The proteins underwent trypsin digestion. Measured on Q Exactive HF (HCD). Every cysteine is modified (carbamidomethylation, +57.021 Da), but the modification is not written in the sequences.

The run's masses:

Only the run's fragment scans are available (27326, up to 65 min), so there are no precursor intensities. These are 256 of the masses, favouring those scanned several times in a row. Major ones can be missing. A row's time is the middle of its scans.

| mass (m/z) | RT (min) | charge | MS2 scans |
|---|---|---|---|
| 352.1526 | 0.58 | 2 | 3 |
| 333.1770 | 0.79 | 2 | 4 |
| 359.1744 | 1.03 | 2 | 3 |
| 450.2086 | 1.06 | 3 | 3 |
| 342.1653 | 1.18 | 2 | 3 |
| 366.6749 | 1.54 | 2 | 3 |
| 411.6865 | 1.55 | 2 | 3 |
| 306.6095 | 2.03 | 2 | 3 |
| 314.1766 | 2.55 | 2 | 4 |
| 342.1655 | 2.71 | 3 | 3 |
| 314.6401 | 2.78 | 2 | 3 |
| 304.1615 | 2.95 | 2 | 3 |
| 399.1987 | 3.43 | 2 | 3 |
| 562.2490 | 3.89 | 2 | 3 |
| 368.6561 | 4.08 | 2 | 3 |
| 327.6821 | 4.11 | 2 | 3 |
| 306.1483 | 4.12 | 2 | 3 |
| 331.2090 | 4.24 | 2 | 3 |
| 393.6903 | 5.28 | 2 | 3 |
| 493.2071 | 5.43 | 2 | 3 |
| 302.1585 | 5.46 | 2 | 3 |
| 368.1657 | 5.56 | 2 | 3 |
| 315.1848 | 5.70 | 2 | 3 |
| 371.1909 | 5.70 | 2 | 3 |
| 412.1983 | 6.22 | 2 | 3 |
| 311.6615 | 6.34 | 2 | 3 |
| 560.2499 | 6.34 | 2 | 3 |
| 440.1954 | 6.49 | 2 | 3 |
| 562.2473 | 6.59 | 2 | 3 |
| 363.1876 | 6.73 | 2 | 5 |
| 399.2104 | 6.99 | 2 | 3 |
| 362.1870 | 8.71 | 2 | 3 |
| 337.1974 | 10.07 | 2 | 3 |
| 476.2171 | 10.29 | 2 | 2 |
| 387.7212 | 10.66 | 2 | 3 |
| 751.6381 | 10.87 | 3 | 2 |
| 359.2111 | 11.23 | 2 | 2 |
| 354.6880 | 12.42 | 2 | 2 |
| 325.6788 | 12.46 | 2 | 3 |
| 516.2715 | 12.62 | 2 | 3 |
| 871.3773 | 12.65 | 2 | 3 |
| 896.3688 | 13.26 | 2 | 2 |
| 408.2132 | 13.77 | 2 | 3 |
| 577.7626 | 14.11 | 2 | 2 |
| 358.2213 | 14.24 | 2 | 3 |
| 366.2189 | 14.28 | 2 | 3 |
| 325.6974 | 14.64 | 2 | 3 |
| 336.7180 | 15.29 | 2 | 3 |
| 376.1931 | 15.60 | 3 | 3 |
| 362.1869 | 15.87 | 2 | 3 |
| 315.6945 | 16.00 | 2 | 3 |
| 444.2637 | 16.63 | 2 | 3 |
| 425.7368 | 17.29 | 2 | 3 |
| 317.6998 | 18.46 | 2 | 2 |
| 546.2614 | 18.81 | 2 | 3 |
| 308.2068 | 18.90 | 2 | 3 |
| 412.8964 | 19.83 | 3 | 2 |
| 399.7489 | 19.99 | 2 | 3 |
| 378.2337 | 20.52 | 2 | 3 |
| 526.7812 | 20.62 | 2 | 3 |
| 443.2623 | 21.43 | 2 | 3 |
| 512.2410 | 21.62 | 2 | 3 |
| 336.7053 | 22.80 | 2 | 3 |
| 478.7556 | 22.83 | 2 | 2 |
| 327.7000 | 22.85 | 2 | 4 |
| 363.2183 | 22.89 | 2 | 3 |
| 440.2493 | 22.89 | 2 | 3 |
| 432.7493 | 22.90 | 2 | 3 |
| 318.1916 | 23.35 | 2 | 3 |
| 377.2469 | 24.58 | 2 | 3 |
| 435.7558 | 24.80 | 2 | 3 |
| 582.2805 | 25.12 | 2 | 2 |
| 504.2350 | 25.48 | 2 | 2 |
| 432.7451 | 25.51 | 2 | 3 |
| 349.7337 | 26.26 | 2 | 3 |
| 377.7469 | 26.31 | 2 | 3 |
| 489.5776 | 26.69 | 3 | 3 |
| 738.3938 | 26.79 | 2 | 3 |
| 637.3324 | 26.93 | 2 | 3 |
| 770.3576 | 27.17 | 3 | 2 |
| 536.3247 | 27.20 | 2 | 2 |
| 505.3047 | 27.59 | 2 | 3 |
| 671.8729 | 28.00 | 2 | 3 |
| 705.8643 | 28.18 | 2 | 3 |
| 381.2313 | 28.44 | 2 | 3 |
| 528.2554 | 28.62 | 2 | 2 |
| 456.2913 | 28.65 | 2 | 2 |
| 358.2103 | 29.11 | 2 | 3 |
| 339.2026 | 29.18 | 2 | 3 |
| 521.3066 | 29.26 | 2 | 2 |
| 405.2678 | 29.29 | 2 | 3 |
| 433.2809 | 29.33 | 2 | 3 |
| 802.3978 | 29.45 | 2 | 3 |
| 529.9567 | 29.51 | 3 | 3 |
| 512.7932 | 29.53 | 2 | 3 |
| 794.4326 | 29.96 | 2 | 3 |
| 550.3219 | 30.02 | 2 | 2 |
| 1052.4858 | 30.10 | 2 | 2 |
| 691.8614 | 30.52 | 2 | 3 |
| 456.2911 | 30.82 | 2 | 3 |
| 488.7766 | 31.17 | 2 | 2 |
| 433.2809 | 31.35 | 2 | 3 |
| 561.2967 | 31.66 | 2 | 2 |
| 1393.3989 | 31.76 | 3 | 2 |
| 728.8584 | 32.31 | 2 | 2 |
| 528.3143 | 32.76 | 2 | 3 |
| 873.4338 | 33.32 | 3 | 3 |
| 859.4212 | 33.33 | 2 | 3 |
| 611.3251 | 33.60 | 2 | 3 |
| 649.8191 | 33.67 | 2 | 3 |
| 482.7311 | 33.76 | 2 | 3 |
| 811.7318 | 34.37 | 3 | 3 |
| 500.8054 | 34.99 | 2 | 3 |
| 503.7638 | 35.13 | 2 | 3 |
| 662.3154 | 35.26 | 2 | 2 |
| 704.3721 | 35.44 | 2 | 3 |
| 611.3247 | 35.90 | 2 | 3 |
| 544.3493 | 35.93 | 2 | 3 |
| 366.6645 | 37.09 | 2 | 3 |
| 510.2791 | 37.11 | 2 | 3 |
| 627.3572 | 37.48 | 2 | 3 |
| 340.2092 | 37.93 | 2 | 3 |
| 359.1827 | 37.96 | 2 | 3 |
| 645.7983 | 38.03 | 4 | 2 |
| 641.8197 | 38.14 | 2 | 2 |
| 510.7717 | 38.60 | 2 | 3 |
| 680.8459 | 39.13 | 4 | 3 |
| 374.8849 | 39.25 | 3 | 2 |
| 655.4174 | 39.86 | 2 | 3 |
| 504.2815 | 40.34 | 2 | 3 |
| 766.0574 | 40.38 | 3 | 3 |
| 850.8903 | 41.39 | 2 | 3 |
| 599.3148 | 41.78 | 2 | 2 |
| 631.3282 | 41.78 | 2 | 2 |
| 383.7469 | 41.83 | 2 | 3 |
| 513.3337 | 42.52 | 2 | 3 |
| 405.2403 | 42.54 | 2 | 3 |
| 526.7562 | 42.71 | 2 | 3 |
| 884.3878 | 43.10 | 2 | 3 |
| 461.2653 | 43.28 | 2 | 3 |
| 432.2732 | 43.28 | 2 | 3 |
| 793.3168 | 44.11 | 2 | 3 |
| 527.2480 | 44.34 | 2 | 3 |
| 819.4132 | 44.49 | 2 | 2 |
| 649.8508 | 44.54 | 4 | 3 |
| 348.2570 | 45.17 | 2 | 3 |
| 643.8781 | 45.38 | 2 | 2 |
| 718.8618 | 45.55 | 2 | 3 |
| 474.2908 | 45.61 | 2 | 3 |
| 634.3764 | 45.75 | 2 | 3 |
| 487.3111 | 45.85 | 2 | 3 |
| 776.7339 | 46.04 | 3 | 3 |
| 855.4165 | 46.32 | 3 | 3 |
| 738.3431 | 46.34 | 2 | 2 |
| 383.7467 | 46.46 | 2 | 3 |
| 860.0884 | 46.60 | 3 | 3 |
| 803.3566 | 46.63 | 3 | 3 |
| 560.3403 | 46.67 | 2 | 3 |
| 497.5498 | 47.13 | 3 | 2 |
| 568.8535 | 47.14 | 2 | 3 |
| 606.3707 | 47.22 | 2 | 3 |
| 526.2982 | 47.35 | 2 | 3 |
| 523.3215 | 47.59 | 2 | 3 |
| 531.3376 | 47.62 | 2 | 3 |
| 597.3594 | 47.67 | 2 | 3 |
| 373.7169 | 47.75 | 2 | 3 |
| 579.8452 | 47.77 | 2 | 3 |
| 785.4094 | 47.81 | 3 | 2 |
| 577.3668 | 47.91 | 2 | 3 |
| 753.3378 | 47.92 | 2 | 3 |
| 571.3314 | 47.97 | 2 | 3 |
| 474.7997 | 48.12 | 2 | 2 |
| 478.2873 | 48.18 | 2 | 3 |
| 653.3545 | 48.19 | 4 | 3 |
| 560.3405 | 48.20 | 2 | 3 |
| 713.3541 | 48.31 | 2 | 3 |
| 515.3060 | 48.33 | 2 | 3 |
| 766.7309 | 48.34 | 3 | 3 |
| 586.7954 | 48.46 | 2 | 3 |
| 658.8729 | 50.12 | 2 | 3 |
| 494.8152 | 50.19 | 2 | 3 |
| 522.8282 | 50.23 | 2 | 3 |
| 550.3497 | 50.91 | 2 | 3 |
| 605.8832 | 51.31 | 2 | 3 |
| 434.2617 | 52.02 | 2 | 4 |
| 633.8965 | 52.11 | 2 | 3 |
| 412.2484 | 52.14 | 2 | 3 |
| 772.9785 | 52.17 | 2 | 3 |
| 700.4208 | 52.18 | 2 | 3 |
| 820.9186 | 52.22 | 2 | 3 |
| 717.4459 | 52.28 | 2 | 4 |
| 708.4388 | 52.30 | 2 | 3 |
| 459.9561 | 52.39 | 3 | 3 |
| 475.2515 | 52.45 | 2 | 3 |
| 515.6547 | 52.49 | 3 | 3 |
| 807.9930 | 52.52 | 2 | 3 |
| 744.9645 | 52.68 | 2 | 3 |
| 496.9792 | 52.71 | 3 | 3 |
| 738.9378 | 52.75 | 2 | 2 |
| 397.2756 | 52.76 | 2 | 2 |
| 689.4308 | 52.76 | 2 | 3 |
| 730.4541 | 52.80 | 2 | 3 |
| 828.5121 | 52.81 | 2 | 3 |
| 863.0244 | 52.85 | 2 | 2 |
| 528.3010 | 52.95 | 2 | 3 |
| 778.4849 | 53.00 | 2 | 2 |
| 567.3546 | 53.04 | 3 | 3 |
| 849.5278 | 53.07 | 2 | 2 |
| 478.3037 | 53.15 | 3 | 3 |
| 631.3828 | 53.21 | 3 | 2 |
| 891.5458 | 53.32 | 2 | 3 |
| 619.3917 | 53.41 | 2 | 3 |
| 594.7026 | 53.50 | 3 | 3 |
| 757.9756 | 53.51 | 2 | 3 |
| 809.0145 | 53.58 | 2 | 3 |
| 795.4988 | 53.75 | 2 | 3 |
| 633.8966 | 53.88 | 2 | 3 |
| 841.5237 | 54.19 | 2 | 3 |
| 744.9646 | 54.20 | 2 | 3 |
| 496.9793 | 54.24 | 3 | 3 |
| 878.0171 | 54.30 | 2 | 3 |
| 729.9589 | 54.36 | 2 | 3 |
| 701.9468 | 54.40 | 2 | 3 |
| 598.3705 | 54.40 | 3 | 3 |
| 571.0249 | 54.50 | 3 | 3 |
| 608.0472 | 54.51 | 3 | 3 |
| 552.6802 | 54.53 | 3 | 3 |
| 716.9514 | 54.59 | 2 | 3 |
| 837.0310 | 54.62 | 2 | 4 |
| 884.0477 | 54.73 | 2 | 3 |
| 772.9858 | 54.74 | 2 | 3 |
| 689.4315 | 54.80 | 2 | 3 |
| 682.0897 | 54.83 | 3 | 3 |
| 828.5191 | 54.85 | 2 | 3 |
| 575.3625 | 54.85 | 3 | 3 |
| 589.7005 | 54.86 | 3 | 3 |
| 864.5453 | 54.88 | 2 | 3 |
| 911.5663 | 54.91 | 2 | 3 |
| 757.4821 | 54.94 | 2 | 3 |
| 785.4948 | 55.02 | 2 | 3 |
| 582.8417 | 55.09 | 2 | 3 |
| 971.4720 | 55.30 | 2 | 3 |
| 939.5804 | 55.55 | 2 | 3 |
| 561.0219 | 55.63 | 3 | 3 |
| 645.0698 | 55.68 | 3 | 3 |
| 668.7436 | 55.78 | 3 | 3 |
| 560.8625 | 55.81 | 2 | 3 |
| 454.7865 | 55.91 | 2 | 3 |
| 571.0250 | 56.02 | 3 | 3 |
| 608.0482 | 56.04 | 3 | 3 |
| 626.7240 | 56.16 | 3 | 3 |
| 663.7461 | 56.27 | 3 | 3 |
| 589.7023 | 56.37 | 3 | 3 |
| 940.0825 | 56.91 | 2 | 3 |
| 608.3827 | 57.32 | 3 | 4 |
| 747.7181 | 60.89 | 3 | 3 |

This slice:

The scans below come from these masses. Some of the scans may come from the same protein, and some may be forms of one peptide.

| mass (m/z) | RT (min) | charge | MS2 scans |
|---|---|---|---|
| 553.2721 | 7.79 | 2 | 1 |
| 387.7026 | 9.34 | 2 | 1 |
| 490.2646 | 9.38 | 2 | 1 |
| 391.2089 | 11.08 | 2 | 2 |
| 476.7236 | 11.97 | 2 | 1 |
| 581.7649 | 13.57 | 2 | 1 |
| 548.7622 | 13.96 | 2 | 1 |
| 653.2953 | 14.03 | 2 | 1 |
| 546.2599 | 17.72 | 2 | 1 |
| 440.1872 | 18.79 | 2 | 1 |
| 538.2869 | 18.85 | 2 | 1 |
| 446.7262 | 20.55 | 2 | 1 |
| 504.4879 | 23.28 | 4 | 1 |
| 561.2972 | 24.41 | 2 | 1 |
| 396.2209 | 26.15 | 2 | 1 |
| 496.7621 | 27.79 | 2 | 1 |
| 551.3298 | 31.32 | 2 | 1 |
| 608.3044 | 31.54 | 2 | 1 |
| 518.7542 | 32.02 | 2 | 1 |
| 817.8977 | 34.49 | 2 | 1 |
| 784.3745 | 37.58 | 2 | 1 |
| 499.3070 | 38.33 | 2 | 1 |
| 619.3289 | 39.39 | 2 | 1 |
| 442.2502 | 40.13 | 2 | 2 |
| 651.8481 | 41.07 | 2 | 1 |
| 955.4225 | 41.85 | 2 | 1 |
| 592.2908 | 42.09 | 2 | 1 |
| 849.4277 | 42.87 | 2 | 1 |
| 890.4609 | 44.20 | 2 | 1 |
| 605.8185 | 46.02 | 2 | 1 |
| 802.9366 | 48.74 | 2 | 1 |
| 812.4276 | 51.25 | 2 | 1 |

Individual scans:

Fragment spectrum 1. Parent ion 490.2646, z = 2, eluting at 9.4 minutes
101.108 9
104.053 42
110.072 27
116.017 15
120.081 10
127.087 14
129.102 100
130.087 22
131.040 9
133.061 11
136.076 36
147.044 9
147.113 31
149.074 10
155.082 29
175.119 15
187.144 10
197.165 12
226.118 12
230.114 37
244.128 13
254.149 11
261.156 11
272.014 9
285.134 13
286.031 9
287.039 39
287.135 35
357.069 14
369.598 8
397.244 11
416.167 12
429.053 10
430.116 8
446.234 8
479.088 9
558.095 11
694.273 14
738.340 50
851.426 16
ID: KIYEEAAR
Est. probability: 85%
Lower-ranked matches: n/a
Explained peaks:
a1 101.11
imm. Y 136.08
y1 175.12
y4 446.23
y6 738.34
y7 851.43

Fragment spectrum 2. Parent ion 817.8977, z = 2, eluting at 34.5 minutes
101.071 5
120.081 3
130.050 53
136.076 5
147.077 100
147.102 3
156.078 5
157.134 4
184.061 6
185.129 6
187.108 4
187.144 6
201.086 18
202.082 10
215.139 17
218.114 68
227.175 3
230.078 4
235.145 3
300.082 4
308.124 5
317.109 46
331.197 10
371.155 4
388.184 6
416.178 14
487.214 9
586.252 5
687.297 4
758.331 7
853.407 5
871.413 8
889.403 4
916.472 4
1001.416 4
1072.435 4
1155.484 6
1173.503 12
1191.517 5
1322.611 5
ID: SNDVAGDGTTTATILAQ
Est. probability: 99%
Lower-ranked matches: n/a
Explained peaks:
imm. Q 101.07
y1-NH3 130.05
y1 147.08
internal LA-CO 157.13
internal LA 185.13
internal TI-CO 187.14
y2-NH3 201.09
b2 202.08
internal TI 215.14
y2 218.11
internal IL 227.18
internal ND 230.08
b3-NH3 300.08
b3 317.11
y3 331.20
a4 388.18
b4 416.18
b5 487.21
b11-H2O 1001.42
b13-H2O 1173.50
b13 1191.52

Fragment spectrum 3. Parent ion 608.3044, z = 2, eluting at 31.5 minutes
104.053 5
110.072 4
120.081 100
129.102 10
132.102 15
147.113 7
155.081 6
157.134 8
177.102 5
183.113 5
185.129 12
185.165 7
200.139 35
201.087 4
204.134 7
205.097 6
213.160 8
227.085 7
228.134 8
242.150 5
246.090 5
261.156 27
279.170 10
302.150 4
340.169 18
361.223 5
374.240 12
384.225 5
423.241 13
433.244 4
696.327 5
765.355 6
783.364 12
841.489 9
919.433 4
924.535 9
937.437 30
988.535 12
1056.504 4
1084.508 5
ID: IAASHTDSPGFL
Est. probability: 80%
Lower-ranked matches: n/a
Explained peaks:
imm. H 110.07
imm. F 120.08
y1 132.10
internal PG 155.08
a2 157.13
internal GF-CO 177.10
b2 185.13
internal GF 205.10
y2 279.17
internal PGF 302.15
y4 433.24
b7 696.33
b8-H2O 765.36
b8 783.36
b10-H2O 919.43
b10 937.44
a11 1056.50
b11 1084.51

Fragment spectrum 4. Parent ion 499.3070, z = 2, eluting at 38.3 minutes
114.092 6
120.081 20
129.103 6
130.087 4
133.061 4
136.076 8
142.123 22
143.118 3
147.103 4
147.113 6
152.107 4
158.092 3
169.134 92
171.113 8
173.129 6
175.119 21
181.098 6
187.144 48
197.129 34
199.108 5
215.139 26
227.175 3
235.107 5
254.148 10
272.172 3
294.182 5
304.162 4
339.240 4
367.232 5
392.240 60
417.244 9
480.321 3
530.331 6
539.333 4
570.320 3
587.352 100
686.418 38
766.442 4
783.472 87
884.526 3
ID: ITPVGLLER
Est. probability: 99%
Lower-ranked matches: n/a
Explained peaks:
internal GL-CO 143.12
y1-NH3 158.09
internal GL 171.11
y1 175.12
internal TP-H2O 181.10
a2 187.14
b2-H2O 197.13
internal TP 199.11
b2 215.14
internal LL 227.18
internal PVG 254.15
y5++ 294.18
y2 304.16
internal PVGL 367.23
y7++ 392.24
y3 417.24
internal PVGLL 480.32
y4 530.33
y5-NH3 570.32
y5 587.35
y6 686.42
y7-NH3 766.44
y7 783.47
y8 884.53

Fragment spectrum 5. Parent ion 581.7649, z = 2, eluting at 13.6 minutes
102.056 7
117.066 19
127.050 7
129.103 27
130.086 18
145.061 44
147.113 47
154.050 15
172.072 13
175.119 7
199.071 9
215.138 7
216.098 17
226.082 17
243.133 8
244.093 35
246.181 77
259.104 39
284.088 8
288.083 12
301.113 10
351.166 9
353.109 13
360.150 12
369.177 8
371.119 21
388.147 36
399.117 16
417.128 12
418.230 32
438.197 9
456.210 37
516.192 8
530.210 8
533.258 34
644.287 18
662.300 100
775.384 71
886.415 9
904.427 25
ID: SGNEIEDGDVK
Est. probability: 99%
Lower-ranked matches: n/a
Explained peaks:
imm. E 102.06
a2 117.07
b2-H2O 127.05
y1-H2O 129.10
y1-NH3 130.09
b2 145.06
y1 147.11
internal GN 172.07
internal EI-CO 215.14
internal NE-CO 216.10
internal NE-H2O 226.08
internal EI 243.13
internal NE 244.09
y2 246.18
b3 259.10
internal DGD 288.08
internal GNE 301.11
a4 360.15
b4-NH3 371.12
b4 388.15
internal EDGD 417.13
y4 418.23
y5 533.26
y6-H2O 644.29
y6 662.30
y7 775.38
y8-H2O 886.42
y8 904.43

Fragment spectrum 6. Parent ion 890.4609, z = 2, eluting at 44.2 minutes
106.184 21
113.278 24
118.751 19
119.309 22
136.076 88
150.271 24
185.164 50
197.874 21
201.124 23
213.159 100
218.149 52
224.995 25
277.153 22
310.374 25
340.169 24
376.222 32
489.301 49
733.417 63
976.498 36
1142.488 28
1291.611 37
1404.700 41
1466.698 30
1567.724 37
ID: LVYLEGENEPFTGIAK
Est. probability: 90%
Lower-ranked matches: n/a
Explained peaks:
imm. Y 136.08
a2 185.16
y2-NH3 201.12
b2 213.16
y2 218.15
internal YL 277.15
b3 376.22
b4 489.30
y7 733.42
y9 976.50
b11 1291.61
y13 1404.70

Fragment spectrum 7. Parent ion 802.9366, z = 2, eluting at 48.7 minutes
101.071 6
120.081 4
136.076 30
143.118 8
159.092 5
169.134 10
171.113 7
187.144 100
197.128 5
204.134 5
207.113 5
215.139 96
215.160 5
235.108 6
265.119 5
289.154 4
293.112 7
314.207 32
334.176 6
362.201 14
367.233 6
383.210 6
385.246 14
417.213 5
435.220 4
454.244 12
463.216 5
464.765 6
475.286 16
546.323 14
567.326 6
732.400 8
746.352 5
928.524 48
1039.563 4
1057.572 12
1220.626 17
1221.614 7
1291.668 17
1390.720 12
ID: TIVAYEPVWAIGTGK
Est. probability: 99%
Lower-ranked matches: n/a
Explained peaks:
imm. Y 136.08
internal VA-CO 143.12
imm. W 159.09
internal VA 171.11
a2 187.14
b2-H2O 197.13
y2 204.13
internal AY-CO 207.11
b2 215.14
internal AY 235.11
internal YE-CO 265.12
internal YE 293.11
b3 314.21
internal VAY 334.18
y4 362.20
b4-H2O 367.23
internal PVW 383.21
b4 385.25
internal PVWA 454.24
internal VAYE 463.22
y9++ 464.77
y5 475.29
y6 546.32
internal PVWAI 567.33
y7 732.40
y9 928.52
y10-H2O 1039.56
y10 1057.57
y11 1220.63
y12 1291.67
y13 1390.72

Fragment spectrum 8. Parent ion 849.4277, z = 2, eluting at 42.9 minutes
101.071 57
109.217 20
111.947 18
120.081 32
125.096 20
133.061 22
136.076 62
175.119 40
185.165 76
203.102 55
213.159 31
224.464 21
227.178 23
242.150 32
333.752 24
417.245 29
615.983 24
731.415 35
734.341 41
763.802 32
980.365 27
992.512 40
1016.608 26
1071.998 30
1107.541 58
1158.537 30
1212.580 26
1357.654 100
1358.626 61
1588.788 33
ID: LVQSYDNFSNIIER
Est. probability: 99%
Lower-ranked matches: n/a
Explained peaks:
imm. Q 101.07
imm. F 120.08
imm. Y 136.08
y1 175.12
a2 185.17
b2 213.16
y3 417.25
y6 731.42
y12-H2O++ 734.34
y8 992.51
y9 1107.54
y11 1357.65

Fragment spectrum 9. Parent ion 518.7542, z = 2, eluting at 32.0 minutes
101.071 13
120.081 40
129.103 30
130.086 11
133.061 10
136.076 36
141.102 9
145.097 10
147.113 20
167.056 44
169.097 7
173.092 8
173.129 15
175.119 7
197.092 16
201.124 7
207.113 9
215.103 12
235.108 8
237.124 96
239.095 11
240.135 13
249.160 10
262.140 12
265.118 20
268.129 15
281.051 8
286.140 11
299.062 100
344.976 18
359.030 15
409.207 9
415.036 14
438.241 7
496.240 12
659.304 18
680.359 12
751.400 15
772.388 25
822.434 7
ID: TYIYSFDK
Est. probability: 99%
Lower-ranked matches: n/a
Explained peaks:
imm. F 120.08
y1-H2O 129.10
y1-NH3 130.09
imm. Y 136.08
y1 147.11
a2 237.12
y2 262.14
b2 265.12
y3 409.21
y4 496.24
y5 659.30
y6 772.39

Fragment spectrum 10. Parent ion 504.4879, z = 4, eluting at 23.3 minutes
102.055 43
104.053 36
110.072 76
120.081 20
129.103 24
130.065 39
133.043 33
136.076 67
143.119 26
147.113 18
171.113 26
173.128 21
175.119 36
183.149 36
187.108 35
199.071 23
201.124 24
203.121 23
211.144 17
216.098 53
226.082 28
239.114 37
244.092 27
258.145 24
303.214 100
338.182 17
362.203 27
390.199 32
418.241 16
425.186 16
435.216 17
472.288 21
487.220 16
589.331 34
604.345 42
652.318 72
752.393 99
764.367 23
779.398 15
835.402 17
ID: NEMVTHPLEEACSVDKR
Est. probability: 99%
Lower-ranked matches: n/a
Explained peaks:
imm. E 102.06
imm. M 104.05
imm. H 110.07
imm. C(cam) 133.04
y1 175.12
a2 216.10
b2-H2O 226.08
b2 244.09
y2 303.21
internal VTH 338.18
y3 418.24
y11+++ 435.22
y5 604.35
y11++ 652.32
y6 764.37
y7 835.40
Probably co-isolated: SGIYNIGTGK, charge 2, m/z 505.27; its peaks: y1 147.11, b3 258.15, y4 362.20, y6 589.33, y7 752.39

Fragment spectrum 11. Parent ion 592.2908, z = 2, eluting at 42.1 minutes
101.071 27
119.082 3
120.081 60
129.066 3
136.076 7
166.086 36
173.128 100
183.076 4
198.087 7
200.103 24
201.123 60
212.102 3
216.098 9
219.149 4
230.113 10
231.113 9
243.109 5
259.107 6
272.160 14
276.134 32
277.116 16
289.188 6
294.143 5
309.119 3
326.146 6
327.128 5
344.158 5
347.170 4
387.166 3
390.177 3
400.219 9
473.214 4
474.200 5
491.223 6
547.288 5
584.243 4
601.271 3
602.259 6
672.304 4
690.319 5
ID: SLAQFQNTQF
Est. probability: 99%
Lower-ranked matches: n/a
Explained peaks:
imm. Q 101.07
imm. F 120.08
y1 166.09
a2 173.13
internal NT-H2O 198.09
internal AQ 200.10
b2 201.12
internal TQ-H2O 212.10
internal NT 216.10
internal TQ 230.11
internal QN 243.11
b3 272.16
y2-H2O 276.13
y2-NH3 277.12
y2 294.14
internal QNT-H2O 326.15
internal QNT 344.16
internal AQF 347.17
internal FQN 390.18
b4 400.22
y4-H2O 491.22
b5 547.29

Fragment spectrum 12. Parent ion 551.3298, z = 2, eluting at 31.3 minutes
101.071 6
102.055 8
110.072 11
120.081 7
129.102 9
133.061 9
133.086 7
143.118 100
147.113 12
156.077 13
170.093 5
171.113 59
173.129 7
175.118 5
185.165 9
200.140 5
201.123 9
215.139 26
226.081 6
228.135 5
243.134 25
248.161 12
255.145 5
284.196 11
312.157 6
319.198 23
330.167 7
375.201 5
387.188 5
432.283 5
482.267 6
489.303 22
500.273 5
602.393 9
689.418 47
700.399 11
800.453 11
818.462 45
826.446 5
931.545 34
ID: AVIESIGIATK
Est. probability: 99%
Lower-ranked matches: n/a
Explained peaks:
imm. E 102.06
y1-H2O 129.10
a2 143.12
y1 147.11
b2 171.11
internal SI-CO 173.13
internal SI 201.12
internal IE-CO 215.14
internal IE 243.13
y2 248.16
b3 284.20
internal IES-H2O 312.16
y3 319.20
internal IES 330.17
internal ESIG 387.19
y4 432.28
y5 489.30
b5 500.27
y6 602.39
y7 689.42
y8-H2O 800.45
y8 818.46
y9 931.55

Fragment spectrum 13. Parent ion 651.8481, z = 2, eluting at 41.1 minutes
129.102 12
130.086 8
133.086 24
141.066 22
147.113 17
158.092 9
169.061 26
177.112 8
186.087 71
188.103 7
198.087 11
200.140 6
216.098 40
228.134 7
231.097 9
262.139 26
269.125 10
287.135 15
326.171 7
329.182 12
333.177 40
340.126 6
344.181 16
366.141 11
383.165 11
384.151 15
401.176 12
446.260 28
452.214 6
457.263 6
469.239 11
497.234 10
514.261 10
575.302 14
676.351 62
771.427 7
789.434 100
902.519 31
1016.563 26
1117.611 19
ID: ANTNILTEIADK
Est. probability: 99%
Lower-ranked matches: n/a
Explained peaks:
y1-H2O 129.10
y1-NH3 130.09
y1 147.11
a2 158.09
b2-NH3 169.06
b2 186.09
internal NT-CO 188.10
internal NT-H2O 198.09
internal NI-CO 200.14
internal NT 216.10
internal NI 228.13
internal TE 231.10
y2 262.14
b3-H2O 269.13
b3 287.14
internal LTE-H2O 326.17
internal TNI 329.18
y3 333.18
internal LTE 344.18
b4-H2O 383.17
b4-NH3 384.15
b4 401.18
y4 446.26
internal ILTE 457.26
b5-NH3 497.23
b5 514.26
y5 575.30
y6 676.35
y7-H2O 771.43
y7 789.43
y8 902.52
y9 1016.56
y10 1117.61

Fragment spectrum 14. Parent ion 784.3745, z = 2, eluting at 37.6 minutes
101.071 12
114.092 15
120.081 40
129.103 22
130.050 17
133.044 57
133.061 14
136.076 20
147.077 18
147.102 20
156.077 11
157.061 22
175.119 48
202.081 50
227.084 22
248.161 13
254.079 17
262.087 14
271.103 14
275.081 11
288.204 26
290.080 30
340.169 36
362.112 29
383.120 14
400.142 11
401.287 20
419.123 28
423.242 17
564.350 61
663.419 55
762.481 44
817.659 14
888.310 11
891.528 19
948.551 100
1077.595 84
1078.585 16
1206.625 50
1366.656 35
ID: SNCEEGEVVYIIR
Est. probability: 99%
Lower-ranked matches: n/a
Explained peaks:
imm. C(cam) 133.04
imm. Y 136.08
y1 175.12
b2 202.08
internal CE-CO 262.09
internal NC 275.08
y2 288.20
internal CE 290.08
b3 362.11
y3 401.29
internal CEE 419.12
y4 564.35
y5 663.42
y6 762.48
b8-NH3 888.31
y7 891.53
y8 948.55
y9 1077.60
y10 1206.63
y11 1366.66

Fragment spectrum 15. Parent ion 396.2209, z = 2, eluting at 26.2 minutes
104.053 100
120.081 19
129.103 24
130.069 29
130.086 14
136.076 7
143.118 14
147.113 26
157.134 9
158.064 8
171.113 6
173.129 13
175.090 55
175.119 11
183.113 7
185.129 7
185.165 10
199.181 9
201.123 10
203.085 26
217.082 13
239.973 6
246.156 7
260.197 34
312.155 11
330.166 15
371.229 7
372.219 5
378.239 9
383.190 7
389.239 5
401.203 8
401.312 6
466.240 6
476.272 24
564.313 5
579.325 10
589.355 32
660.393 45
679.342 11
ID: MALSELK
Est. probability: 99%
Lower-ranked matches: n/a
Explained peaks:
imm. M 104.05
y1-H2O 129.10
y1-NH3 130.09
y1 147.11
internal AL-CO 157.13
internal LS-CO 173.13
a2 175.09
internal LS-H2O 183.11
internal AL 185.13
internal LS 201.12
b2 203.09
internal SE 217.08
y2 260.20
internal LSE-H2O 312.16
internal LSE 330.17
y3-H2O 371.23
y3 389.24
internal ALSE 401.20
y4 476.27
y5 589.36
y6 660.39

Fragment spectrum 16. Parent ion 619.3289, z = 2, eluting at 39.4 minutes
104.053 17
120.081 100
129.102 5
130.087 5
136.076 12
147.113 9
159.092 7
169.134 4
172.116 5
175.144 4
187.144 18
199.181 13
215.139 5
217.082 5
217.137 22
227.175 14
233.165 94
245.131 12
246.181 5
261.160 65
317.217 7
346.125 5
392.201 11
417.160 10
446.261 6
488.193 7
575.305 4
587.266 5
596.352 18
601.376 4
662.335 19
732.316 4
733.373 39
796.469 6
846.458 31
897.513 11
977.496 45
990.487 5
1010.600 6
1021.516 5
ID: FLMLASEEAVK
Est. probability: 99%
Lower-ranked matches: n/a
Explained peaks:
imm. M 104.05
imm. F 120.08
y1-H2O 129.10
y1-NH3 130.09
y1 147.11
internal SE 217.08
internal LM-CO 217.14
a2 233.17
internal LM 245.13
y2 246.18
b2 261.16
y3 317.22
internal SEE 346.13
b3 392.20
internal ASEE 417.16
y4 446.26
y5 575.31
y6 662.34
y7 733.37
y8 846.46
y9 977.50

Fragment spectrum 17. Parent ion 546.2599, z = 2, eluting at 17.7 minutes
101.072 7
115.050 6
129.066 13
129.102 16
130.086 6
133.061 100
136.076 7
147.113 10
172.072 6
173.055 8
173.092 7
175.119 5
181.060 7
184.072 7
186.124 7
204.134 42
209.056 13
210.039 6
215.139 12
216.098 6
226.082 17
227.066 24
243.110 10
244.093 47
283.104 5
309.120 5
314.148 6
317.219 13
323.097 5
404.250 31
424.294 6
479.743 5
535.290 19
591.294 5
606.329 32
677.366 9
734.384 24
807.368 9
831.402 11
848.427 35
ID: DQNGAAMSLGK
Est. probability: 99%
Lower-ranked matches: n/a
Explained peaks:
imm. Q 101.07
internal GA 129.07
y1-H2O 129.10
y1-NH3 130.09
y1 147.11
internal NG 172.07
y2-H2O 186.12
y2 204.13
a2 216.10
b2-H2O 226.08
b2-NH3 227.07
internal QN 243.11
b2 244.09
internal NGAA 314.15
y3 317.22
y4 404.25
y10-H2O++ 479.74
y5 535.29
y6 606.33
y7 677.37
y8 734.38
y9-NH3 831.40
y9 848.43

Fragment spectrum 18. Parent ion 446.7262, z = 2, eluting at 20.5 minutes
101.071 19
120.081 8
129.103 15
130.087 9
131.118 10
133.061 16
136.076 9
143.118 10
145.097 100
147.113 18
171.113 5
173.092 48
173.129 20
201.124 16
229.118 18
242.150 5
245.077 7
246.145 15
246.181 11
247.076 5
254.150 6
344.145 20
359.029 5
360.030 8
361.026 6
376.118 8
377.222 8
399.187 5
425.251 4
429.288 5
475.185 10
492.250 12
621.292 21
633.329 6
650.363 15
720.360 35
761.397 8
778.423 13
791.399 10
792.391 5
ID: TAVEDMVK
Est. probability: 99%
Lower-ranked matches: n/a
Explained peaks:
y1-H2O 129.10
y1-NH3 130.09
internal AV-CO 143.12
a2 145.10
y1 147.11
internal AV 171.11
b2 173.09
internal VE-CO 201.12
internal VE 229.12
internal ED 245.08
y2 246.18
internal DM 247.08
b3-H2O 254.15
internal VED 344.15
internal EDM 376.12
y3 377.22
internal VEDM 475.19
y4 492.25
y5 621.29
y6 720.36
y7 791.40

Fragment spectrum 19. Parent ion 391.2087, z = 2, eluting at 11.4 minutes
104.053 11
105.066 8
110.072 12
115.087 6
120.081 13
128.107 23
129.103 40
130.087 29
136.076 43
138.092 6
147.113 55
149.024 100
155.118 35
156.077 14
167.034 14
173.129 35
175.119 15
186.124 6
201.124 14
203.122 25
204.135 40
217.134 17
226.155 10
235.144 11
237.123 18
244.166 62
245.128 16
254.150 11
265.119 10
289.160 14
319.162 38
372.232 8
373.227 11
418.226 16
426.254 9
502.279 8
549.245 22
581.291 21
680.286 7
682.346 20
ID: VTYVDGK
Est. probability: 98%
Lower-ranked matches: n/a
Explained peaks:
y1-H2O 129.10
y1-NH3 130.09
imm. Y 136.08
y1 147.11
a2 173.13
y2-H2O 186.12
b2 201.12
y2 204.14
y3 319.16
y4 418.23
y5 581.29
y6 682.35

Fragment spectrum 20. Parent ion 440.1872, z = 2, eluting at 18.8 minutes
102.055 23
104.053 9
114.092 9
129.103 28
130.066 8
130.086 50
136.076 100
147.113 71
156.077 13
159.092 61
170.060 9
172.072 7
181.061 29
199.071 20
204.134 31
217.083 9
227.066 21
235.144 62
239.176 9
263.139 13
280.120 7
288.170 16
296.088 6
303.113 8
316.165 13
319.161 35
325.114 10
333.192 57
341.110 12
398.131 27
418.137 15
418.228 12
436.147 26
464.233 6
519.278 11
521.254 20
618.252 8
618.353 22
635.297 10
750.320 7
ID: EDNGMWK
Est. probability: 99%
Lower-ranked matches: n/a
Explained peaks:
a1 102.06
imm. M 104.05
y1-H2O 129.10
y1-NH3 130.09
y1 147.11
imm. W 159.09
internal NG 172.07
a2 217.08
b2-H2O 227.07
internal NGM 303.11
y2-NH3 316.17
y2 333.19
b3-H2O 341.11
b4-H2O 398.13
internal DNGM 418.14
y3 464.23
y4 521.25
y5 635.30
y6 750.32

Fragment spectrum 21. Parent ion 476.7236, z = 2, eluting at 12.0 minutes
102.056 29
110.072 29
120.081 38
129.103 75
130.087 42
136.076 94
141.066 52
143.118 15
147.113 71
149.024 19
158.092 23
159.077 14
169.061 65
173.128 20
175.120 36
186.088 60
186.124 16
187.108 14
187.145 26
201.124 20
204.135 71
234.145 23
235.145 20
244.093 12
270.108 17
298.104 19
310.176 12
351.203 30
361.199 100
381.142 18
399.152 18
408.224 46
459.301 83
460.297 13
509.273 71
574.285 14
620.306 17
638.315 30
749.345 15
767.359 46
ID: ANEETGFGK
Est. probability: 99%
Lower-ranked matches: n/a
Explained peaks:
imm. E 102.06
imm. F 120.08
y1-H2O 129.10
y1-NH3 130.09
internal TG-H2O 141.07
y1 147.11
a2 158.09
internal TG 159.08
b2-NH3 169.06
b2 186.09
y2-H2O 186.12
y2-NH3 187.11
y2 204.14
internal NE 244.09
b3-NH3 298.10
y3 351.20
y4 408.22
y5 509.27
y6-H2O 620.31
y6 638.32
y7-H2O 749.35
y7 767.36

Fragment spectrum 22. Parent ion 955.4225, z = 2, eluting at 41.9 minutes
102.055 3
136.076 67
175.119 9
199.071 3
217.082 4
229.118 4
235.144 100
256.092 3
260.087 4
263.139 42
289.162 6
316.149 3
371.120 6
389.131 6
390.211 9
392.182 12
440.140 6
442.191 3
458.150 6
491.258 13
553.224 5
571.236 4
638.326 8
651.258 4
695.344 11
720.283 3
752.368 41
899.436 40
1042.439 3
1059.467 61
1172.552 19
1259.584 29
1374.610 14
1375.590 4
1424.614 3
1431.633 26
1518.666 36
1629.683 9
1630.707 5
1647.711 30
ID: YVESGDSLCFGGFTTNR
Est. probability: 99%
Lower-ranked matches: n/a
Explained peaks:
imm. E 102.06
imm. Y 136.08
y1 175.12
internal ES-H2O 199.07
internal ES 217.08
internal VE 229.12
a2 235.14
internal SGD 260.09
b2 263.14
y2 289.16
internal VES 316.15
internal ESGD 389.13
y3 390.21
b3 392.18
y4 491.26
y5 638.33
b6 651.26
y6 695.34
b7-H2O 720.28
y7 752.37
y8 899.44
y9-NH3 1042.44
y9 1059.47
y10 1172.55
y11 1259.58
y12 1374.61
y13 1431.63
y14 1518.67
y15-H2O 1629.68
y15 1647.71

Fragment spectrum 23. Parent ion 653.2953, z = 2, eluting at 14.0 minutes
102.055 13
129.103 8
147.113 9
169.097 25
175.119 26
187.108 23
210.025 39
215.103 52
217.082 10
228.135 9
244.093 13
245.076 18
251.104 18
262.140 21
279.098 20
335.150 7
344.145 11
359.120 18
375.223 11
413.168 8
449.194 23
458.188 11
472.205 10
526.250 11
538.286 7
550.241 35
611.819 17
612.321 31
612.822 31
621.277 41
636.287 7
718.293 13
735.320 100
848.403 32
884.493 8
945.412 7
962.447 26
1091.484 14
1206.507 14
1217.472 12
ID: VDENLNATNCR
Est. probability: 99%
Lower-ranked matches: n/a
Explained peaks:
imm. E 102.06
y1 175.12
a2 187.11
b2 215.10
internal DE-CO 217.08
internal NL 228.14
internal EN 244.09
internal DE 245.08
y2 335.15
b3 344.15
internal DEN 359.12
y3 449.19
b4 458.19
internal DENL 472.21
y4 550.24
y5 621.28
y6-NH3 718.29
y6 735.32
y7 848.40
y8-NH3 945.41
y8 962.45
y9 1091.48
y10 1206.51

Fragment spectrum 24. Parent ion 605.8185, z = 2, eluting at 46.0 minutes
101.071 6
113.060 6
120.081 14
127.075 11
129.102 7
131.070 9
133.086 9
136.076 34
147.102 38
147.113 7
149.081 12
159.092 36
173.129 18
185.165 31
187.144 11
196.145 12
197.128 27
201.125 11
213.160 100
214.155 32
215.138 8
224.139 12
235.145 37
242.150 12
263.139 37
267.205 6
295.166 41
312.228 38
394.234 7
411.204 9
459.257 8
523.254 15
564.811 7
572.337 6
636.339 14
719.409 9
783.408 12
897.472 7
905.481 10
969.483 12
ID: QLWFISAM[Oxidation]AK
Est. probability: 99%
Lower-ranked matches: n/a
Explained peaks:
a1 101.07
imm. F 120.08
y1-H2O 129.10
y1 147.11
imm. W 159.09
y2-NH3 201.13
a2 214.16
b2-H2O 224.14
b2 242.15
b3-NH3 411.20
y5-CH4SO 459.26
y5 523.25
y6-CH4SO 572.34
y6 636.34
y7-CH4SO 719.41
y7 783.41
y8 969.48

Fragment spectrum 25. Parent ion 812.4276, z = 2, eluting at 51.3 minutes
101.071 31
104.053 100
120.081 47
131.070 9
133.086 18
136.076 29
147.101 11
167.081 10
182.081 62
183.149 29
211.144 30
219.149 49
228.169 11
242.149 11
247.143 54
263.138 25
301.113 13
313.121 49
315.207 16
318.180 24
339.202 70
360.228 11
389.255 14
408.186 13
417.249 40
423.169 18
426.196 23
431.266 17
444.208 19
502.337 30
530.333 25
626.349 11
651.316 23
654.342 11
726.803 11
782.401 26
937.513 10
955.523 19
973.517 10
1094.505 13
ID: FVLGLPTGSTPLQMY
Est. probability: 99%
Lower-ranked matches: n/a
Explained peaks:
imm. Q 101.07
imm. M 104.05
imm. F 120.08
imm. Y 136.08
y1 182.08
internal LP-CO 183.15
internal LP 211.14
a2 219.15
internal LQ 242.15
b2 247.14
y2 313.12
internal PLQ 339.20
b3 360.23
a4 389.26
b4 417.25
y3-H2O 423.17
internal PTGST 444.21
a5 502.34
b5 530.33
y5 651.32
b10-H2O 955.52

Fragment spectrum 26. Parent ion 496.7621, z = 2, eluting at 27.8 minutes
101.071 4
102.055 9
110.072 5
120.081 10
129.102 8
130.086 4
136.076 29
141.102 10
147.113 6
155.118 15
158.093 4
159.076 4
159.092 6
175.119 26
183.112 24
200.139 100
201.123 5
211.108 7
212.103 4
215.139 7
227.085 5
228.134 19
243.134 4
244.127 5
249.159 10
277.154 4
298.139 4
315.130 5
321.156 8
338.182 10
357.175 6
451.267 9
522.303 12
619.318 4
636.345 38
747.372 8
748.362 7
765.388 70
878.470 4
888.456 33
ID: NLENALYR
Est. probability: 99%
Lower-ranked matches: n/a
Explained peaks:
imm. E 102.06
imm. Y 136.08
y1-NH3 158.09
y1 175.12
a2 200.14
b2-NH3 211.11
internal LE-CO 215.14
b2 228.13
internal LE 243.13
internal LY-CO 249.16
internal LY 277.15
internal ENA 315.13
y2-NH3 321.16
y2 338.18
b3 357.18
y3 451.27
y4 522.30
y5-NH3 619.32
y5 636.35
y6-H2O 747.37
y6-NH3 748.36
y6 765.39
y7 878.47

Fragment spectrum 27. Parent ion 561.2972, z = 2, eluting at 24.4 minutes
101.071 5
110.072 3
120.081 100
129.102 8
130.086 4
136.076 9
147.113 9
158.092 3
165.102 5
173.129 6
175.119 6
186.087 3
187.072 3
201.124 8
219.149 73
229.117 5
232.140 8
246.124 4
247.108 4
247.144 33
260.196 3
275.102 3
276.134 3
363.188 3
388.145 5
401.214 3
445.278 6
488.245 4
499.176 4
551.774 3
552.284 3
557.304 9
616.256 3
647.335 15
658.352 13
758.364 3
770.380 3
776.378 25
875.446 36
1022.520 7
ID: VFVESDNALK
Est. probability: 99%
Lower-ranked matches: n/a
Explained peaks:
imm. F 120.08
y1-H2O 129.10
y1-NH3 130.09
y1 147.11
internal NA-CO 158.09
internal NA 186.09
internal VE-CO 201.12
a2 219.15
internal VE 229.12
b2 247.14
y2 260.20
internal SDNA 388.15
y4 445.28
y6 647.34
y7-H2O 758.36
y7 776.38
y8 875.45
y9 1022.52

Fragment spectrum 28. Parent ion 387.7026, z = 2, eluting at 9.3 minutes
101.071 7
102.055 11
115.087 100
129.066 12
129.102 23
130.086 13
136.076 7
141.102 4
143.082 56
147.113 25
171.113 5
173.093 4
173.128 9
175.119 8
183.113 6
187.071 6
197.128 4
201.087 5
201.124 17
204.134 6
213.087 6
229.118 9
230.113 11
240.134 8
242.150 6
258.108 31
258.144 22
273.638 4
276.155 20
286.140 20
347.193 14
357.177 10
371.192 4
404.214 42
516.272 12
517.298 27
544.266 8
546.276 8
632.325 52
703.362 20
ID: AADLGAEK
Est. probability: 99%
Lower-ranked matches: n/a
Explained peaks:
internal GA-CO 101.07
imm. E 102.06
a2 115.09
internal GA 129.07
y1-H2O 129.10
y1-NH3 130.09
b2 143.08
y1 147.11
internal LG 171.11
internal AE-CO 173.09
internal AD 187.07
internal AE 201.09
internal DL-CO 201.12
internal DL 229.12
a3 230.11
internal LGA 242.15
b3 258.11
y2-H2O 258.14
y2 276.16
internal DLG 286.14
y3 347.19
internal ADLG 357.18
b4 371.19
y4 404.21
y5 517.30
y6 632.33
y7 703.36

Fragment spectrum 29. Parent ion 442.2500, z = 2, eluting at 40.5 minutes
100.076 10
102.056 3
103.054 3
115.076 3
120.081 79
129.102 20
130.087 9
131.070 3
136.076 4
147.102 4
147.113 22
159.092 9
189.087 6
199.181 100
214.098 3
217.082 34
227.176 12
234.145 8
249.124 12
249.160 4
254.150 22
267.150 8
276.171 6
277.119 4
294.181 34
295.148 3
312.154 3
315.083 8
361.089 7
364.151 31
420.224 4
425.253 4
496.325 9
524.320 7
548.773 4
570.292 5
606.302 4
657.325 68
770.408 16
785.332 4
ID: LISEFFK
Est. probability: 99%
Lower-ranked matches: n/a
Explained peaks:
imm. E 102.06
imm. F 120.08
y1-H2O 129.10
y1-NH3 130.09
y1 147.11
internal SE-CO 189.09
a2 199.18
internal SE 217.08
b2 227.18
internal EF-CO 249.12
y2-H2O 276.17
internal EF 277.12
y2 294.18
internal SEF 364.15
y4 570.29
y5 657.33
y6 770.41

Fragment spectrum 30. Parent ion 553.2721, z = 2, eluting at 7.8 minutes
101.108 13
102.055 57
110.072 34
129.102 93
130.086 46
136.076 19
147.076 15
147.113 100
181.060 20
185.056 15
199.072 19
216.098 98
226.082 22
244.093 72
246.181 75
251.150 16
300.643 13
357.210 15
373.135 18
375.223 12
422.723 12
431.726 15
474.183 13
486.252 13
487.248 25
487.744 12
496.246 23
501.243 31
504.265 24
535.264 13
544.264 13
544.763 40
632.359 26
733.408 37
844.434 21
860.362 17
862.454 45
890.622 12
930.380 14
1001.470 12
ID: NEETKEEVK
Est. probability: 99%
Lower-ranked matches: n/a
Explained peaks:
imm. K 101.11
imm. E 102.06
y1-H2O 129.10
y1-NH3 130.09
y1 147.11
a2 216.10
b2-H2O 226.08
b2 244.09
y2 246.18
y3-H2O 357.21
b3 373.14
y3 375.22
y7-H2O++ 422.72
y7++ 431.73
b4 474.18
y4-H2O 486.25
y8++ 496.25
y4 504.27
precursor-H2O++ 544.26
precursor-NH3++ 544.76
y5 632.36
y6 733.41
y7-H2O 844.43
b7 860.36
y7 862.45

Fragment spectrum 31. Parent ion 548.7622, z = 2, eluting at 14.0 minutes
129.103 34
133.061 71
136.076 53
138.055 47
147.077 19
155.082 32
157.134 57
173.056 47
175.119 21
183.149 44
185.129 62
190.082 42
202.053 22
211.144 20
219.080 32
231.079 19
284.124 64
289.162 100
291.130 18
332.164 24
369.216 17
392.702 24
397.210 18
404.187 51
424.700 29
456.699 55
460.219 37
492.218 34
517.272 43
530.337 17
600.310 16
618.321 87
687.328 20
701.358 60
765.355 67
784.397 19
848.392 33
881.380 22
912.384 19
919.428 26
ID: IAM[Oxidation]M[Oxidation]TLDGGR
Est. probability: 99%
Lower-ranked matches: n/a
Explained peaks:
a2 157.13
internal DG 173.06
y1 175.12
b2 185.13
internal AM[Oxidation] 219.08
y3 289.16
b3 332.16
y4 404.19
y8-CH4SO++ 424.70
y8++ 456.70
y9-CH4SO++ 460.22
y9++ 492.22
y5 517.27
y6-H2O 600.31
y6 618.32
y7-CH4SO 701.36
y7 765.36
y8-CH4SO 848.39
y8 912.38
y9-CH4SO 919.43

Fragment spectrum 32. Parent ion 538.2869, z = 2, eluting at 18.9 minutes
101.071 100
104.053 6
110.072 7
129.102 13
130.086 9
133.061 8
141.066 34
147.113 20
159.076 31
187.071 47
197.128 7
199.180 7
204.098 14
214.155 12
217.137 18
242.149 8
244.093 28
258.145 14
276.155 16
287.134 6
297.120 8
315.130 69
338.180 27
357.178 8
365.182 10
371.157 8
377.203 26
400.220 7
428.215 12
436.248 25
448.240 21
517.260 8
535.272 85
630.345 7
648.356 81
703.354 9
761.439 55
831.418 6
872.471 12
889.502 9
ID: ADQLISATEK
Est. probability: 99%
Lower-ranked matches: n/a
Explained peaks:
imm. Q 101.07
y1-H2O 129.10
y1-NH3 130.09
y1 147.11
a2 159.08
b2 187.07
internal QL-CO 214.16
internal QL 242.15
internal DQ 244.09
y2-H2O 258.15
y2 276.16
a3 287.13
b3-H2O 297.12
b3 315.13
internal DQL 357.18
y3 377.20
a4 400.22
b4 428.22
y8-H2O++ 436.25
y4 448.24
y5-H2O 517.26
y5 535.27
y6-H2O 630.35
y6 648.36
y7 761.44
y8-NH3 872.47
y8 889.50

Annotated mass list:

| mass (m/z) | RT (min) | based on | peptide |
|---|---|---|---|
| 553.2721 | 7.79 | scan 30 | NEETKEEVK |
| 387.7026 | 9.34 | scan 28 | AADLGAEK |
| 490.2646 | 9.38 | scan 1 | KIYEEAAR |
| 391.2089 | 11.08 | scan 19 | VTYVDGK |
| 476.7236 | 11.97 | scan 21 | ANEETGFGK |
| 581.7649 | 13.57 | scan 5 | SGNEIEDGDVK |
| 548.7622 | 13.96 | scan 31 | IAM[Oxidation]M[Oxidation]TLDGGR |
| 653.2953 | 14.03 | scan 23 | VDENLNATNCR |
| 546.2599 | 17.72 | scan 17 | DQNGAAMSLGK |
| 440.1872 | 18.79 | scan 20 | EDNGMWK |
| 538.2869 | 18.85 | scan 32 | ADQLISATEK |
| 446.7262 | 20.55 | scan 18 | TAVEDMVK |
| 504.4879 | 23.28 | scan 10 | NEMVTHPLEEACSVDKR |
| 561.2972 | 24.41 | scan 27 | VFVESDNALK |
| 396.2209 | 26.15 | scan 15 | MALSELK |
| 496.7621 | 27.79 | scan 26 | NLENALYR |
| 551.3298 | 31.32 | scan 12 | AVIESIGIATK |
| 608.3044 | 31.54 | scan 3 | IAASHTDSPGFL (uncertain) |
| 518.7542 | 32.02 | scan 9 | TYIYSFDK |
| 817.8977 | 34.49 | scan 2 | SNDVAGDGTTTATILAQ |
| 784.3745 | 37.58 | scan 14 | SNCEEGEVVYIIR |
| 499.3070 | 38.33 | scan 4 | ITPVGLLER |
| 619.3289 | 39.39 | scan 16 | FLMLASEEAVK |
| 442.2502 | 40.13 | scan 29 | LISEFFK |
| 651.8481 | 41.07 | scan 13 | ANTNILTEIADK |
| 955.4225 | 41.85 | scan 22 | YVESGDSLCFGGFTTNR |
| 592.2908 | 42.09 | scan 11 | SLAQFQNTQF |
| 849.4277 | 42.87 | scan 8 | LVQSYDNFSNIIER |
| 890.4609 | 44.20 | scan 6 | LVYLEGENEPFTGIAK |
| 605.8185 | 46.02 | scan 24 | QLWFISAM[Oxidation]AK |
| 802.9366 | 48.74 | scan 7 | TIVAYEPVWAIGTGK |
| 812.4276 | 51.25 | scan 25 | FVLGLPTGSTPLQMY |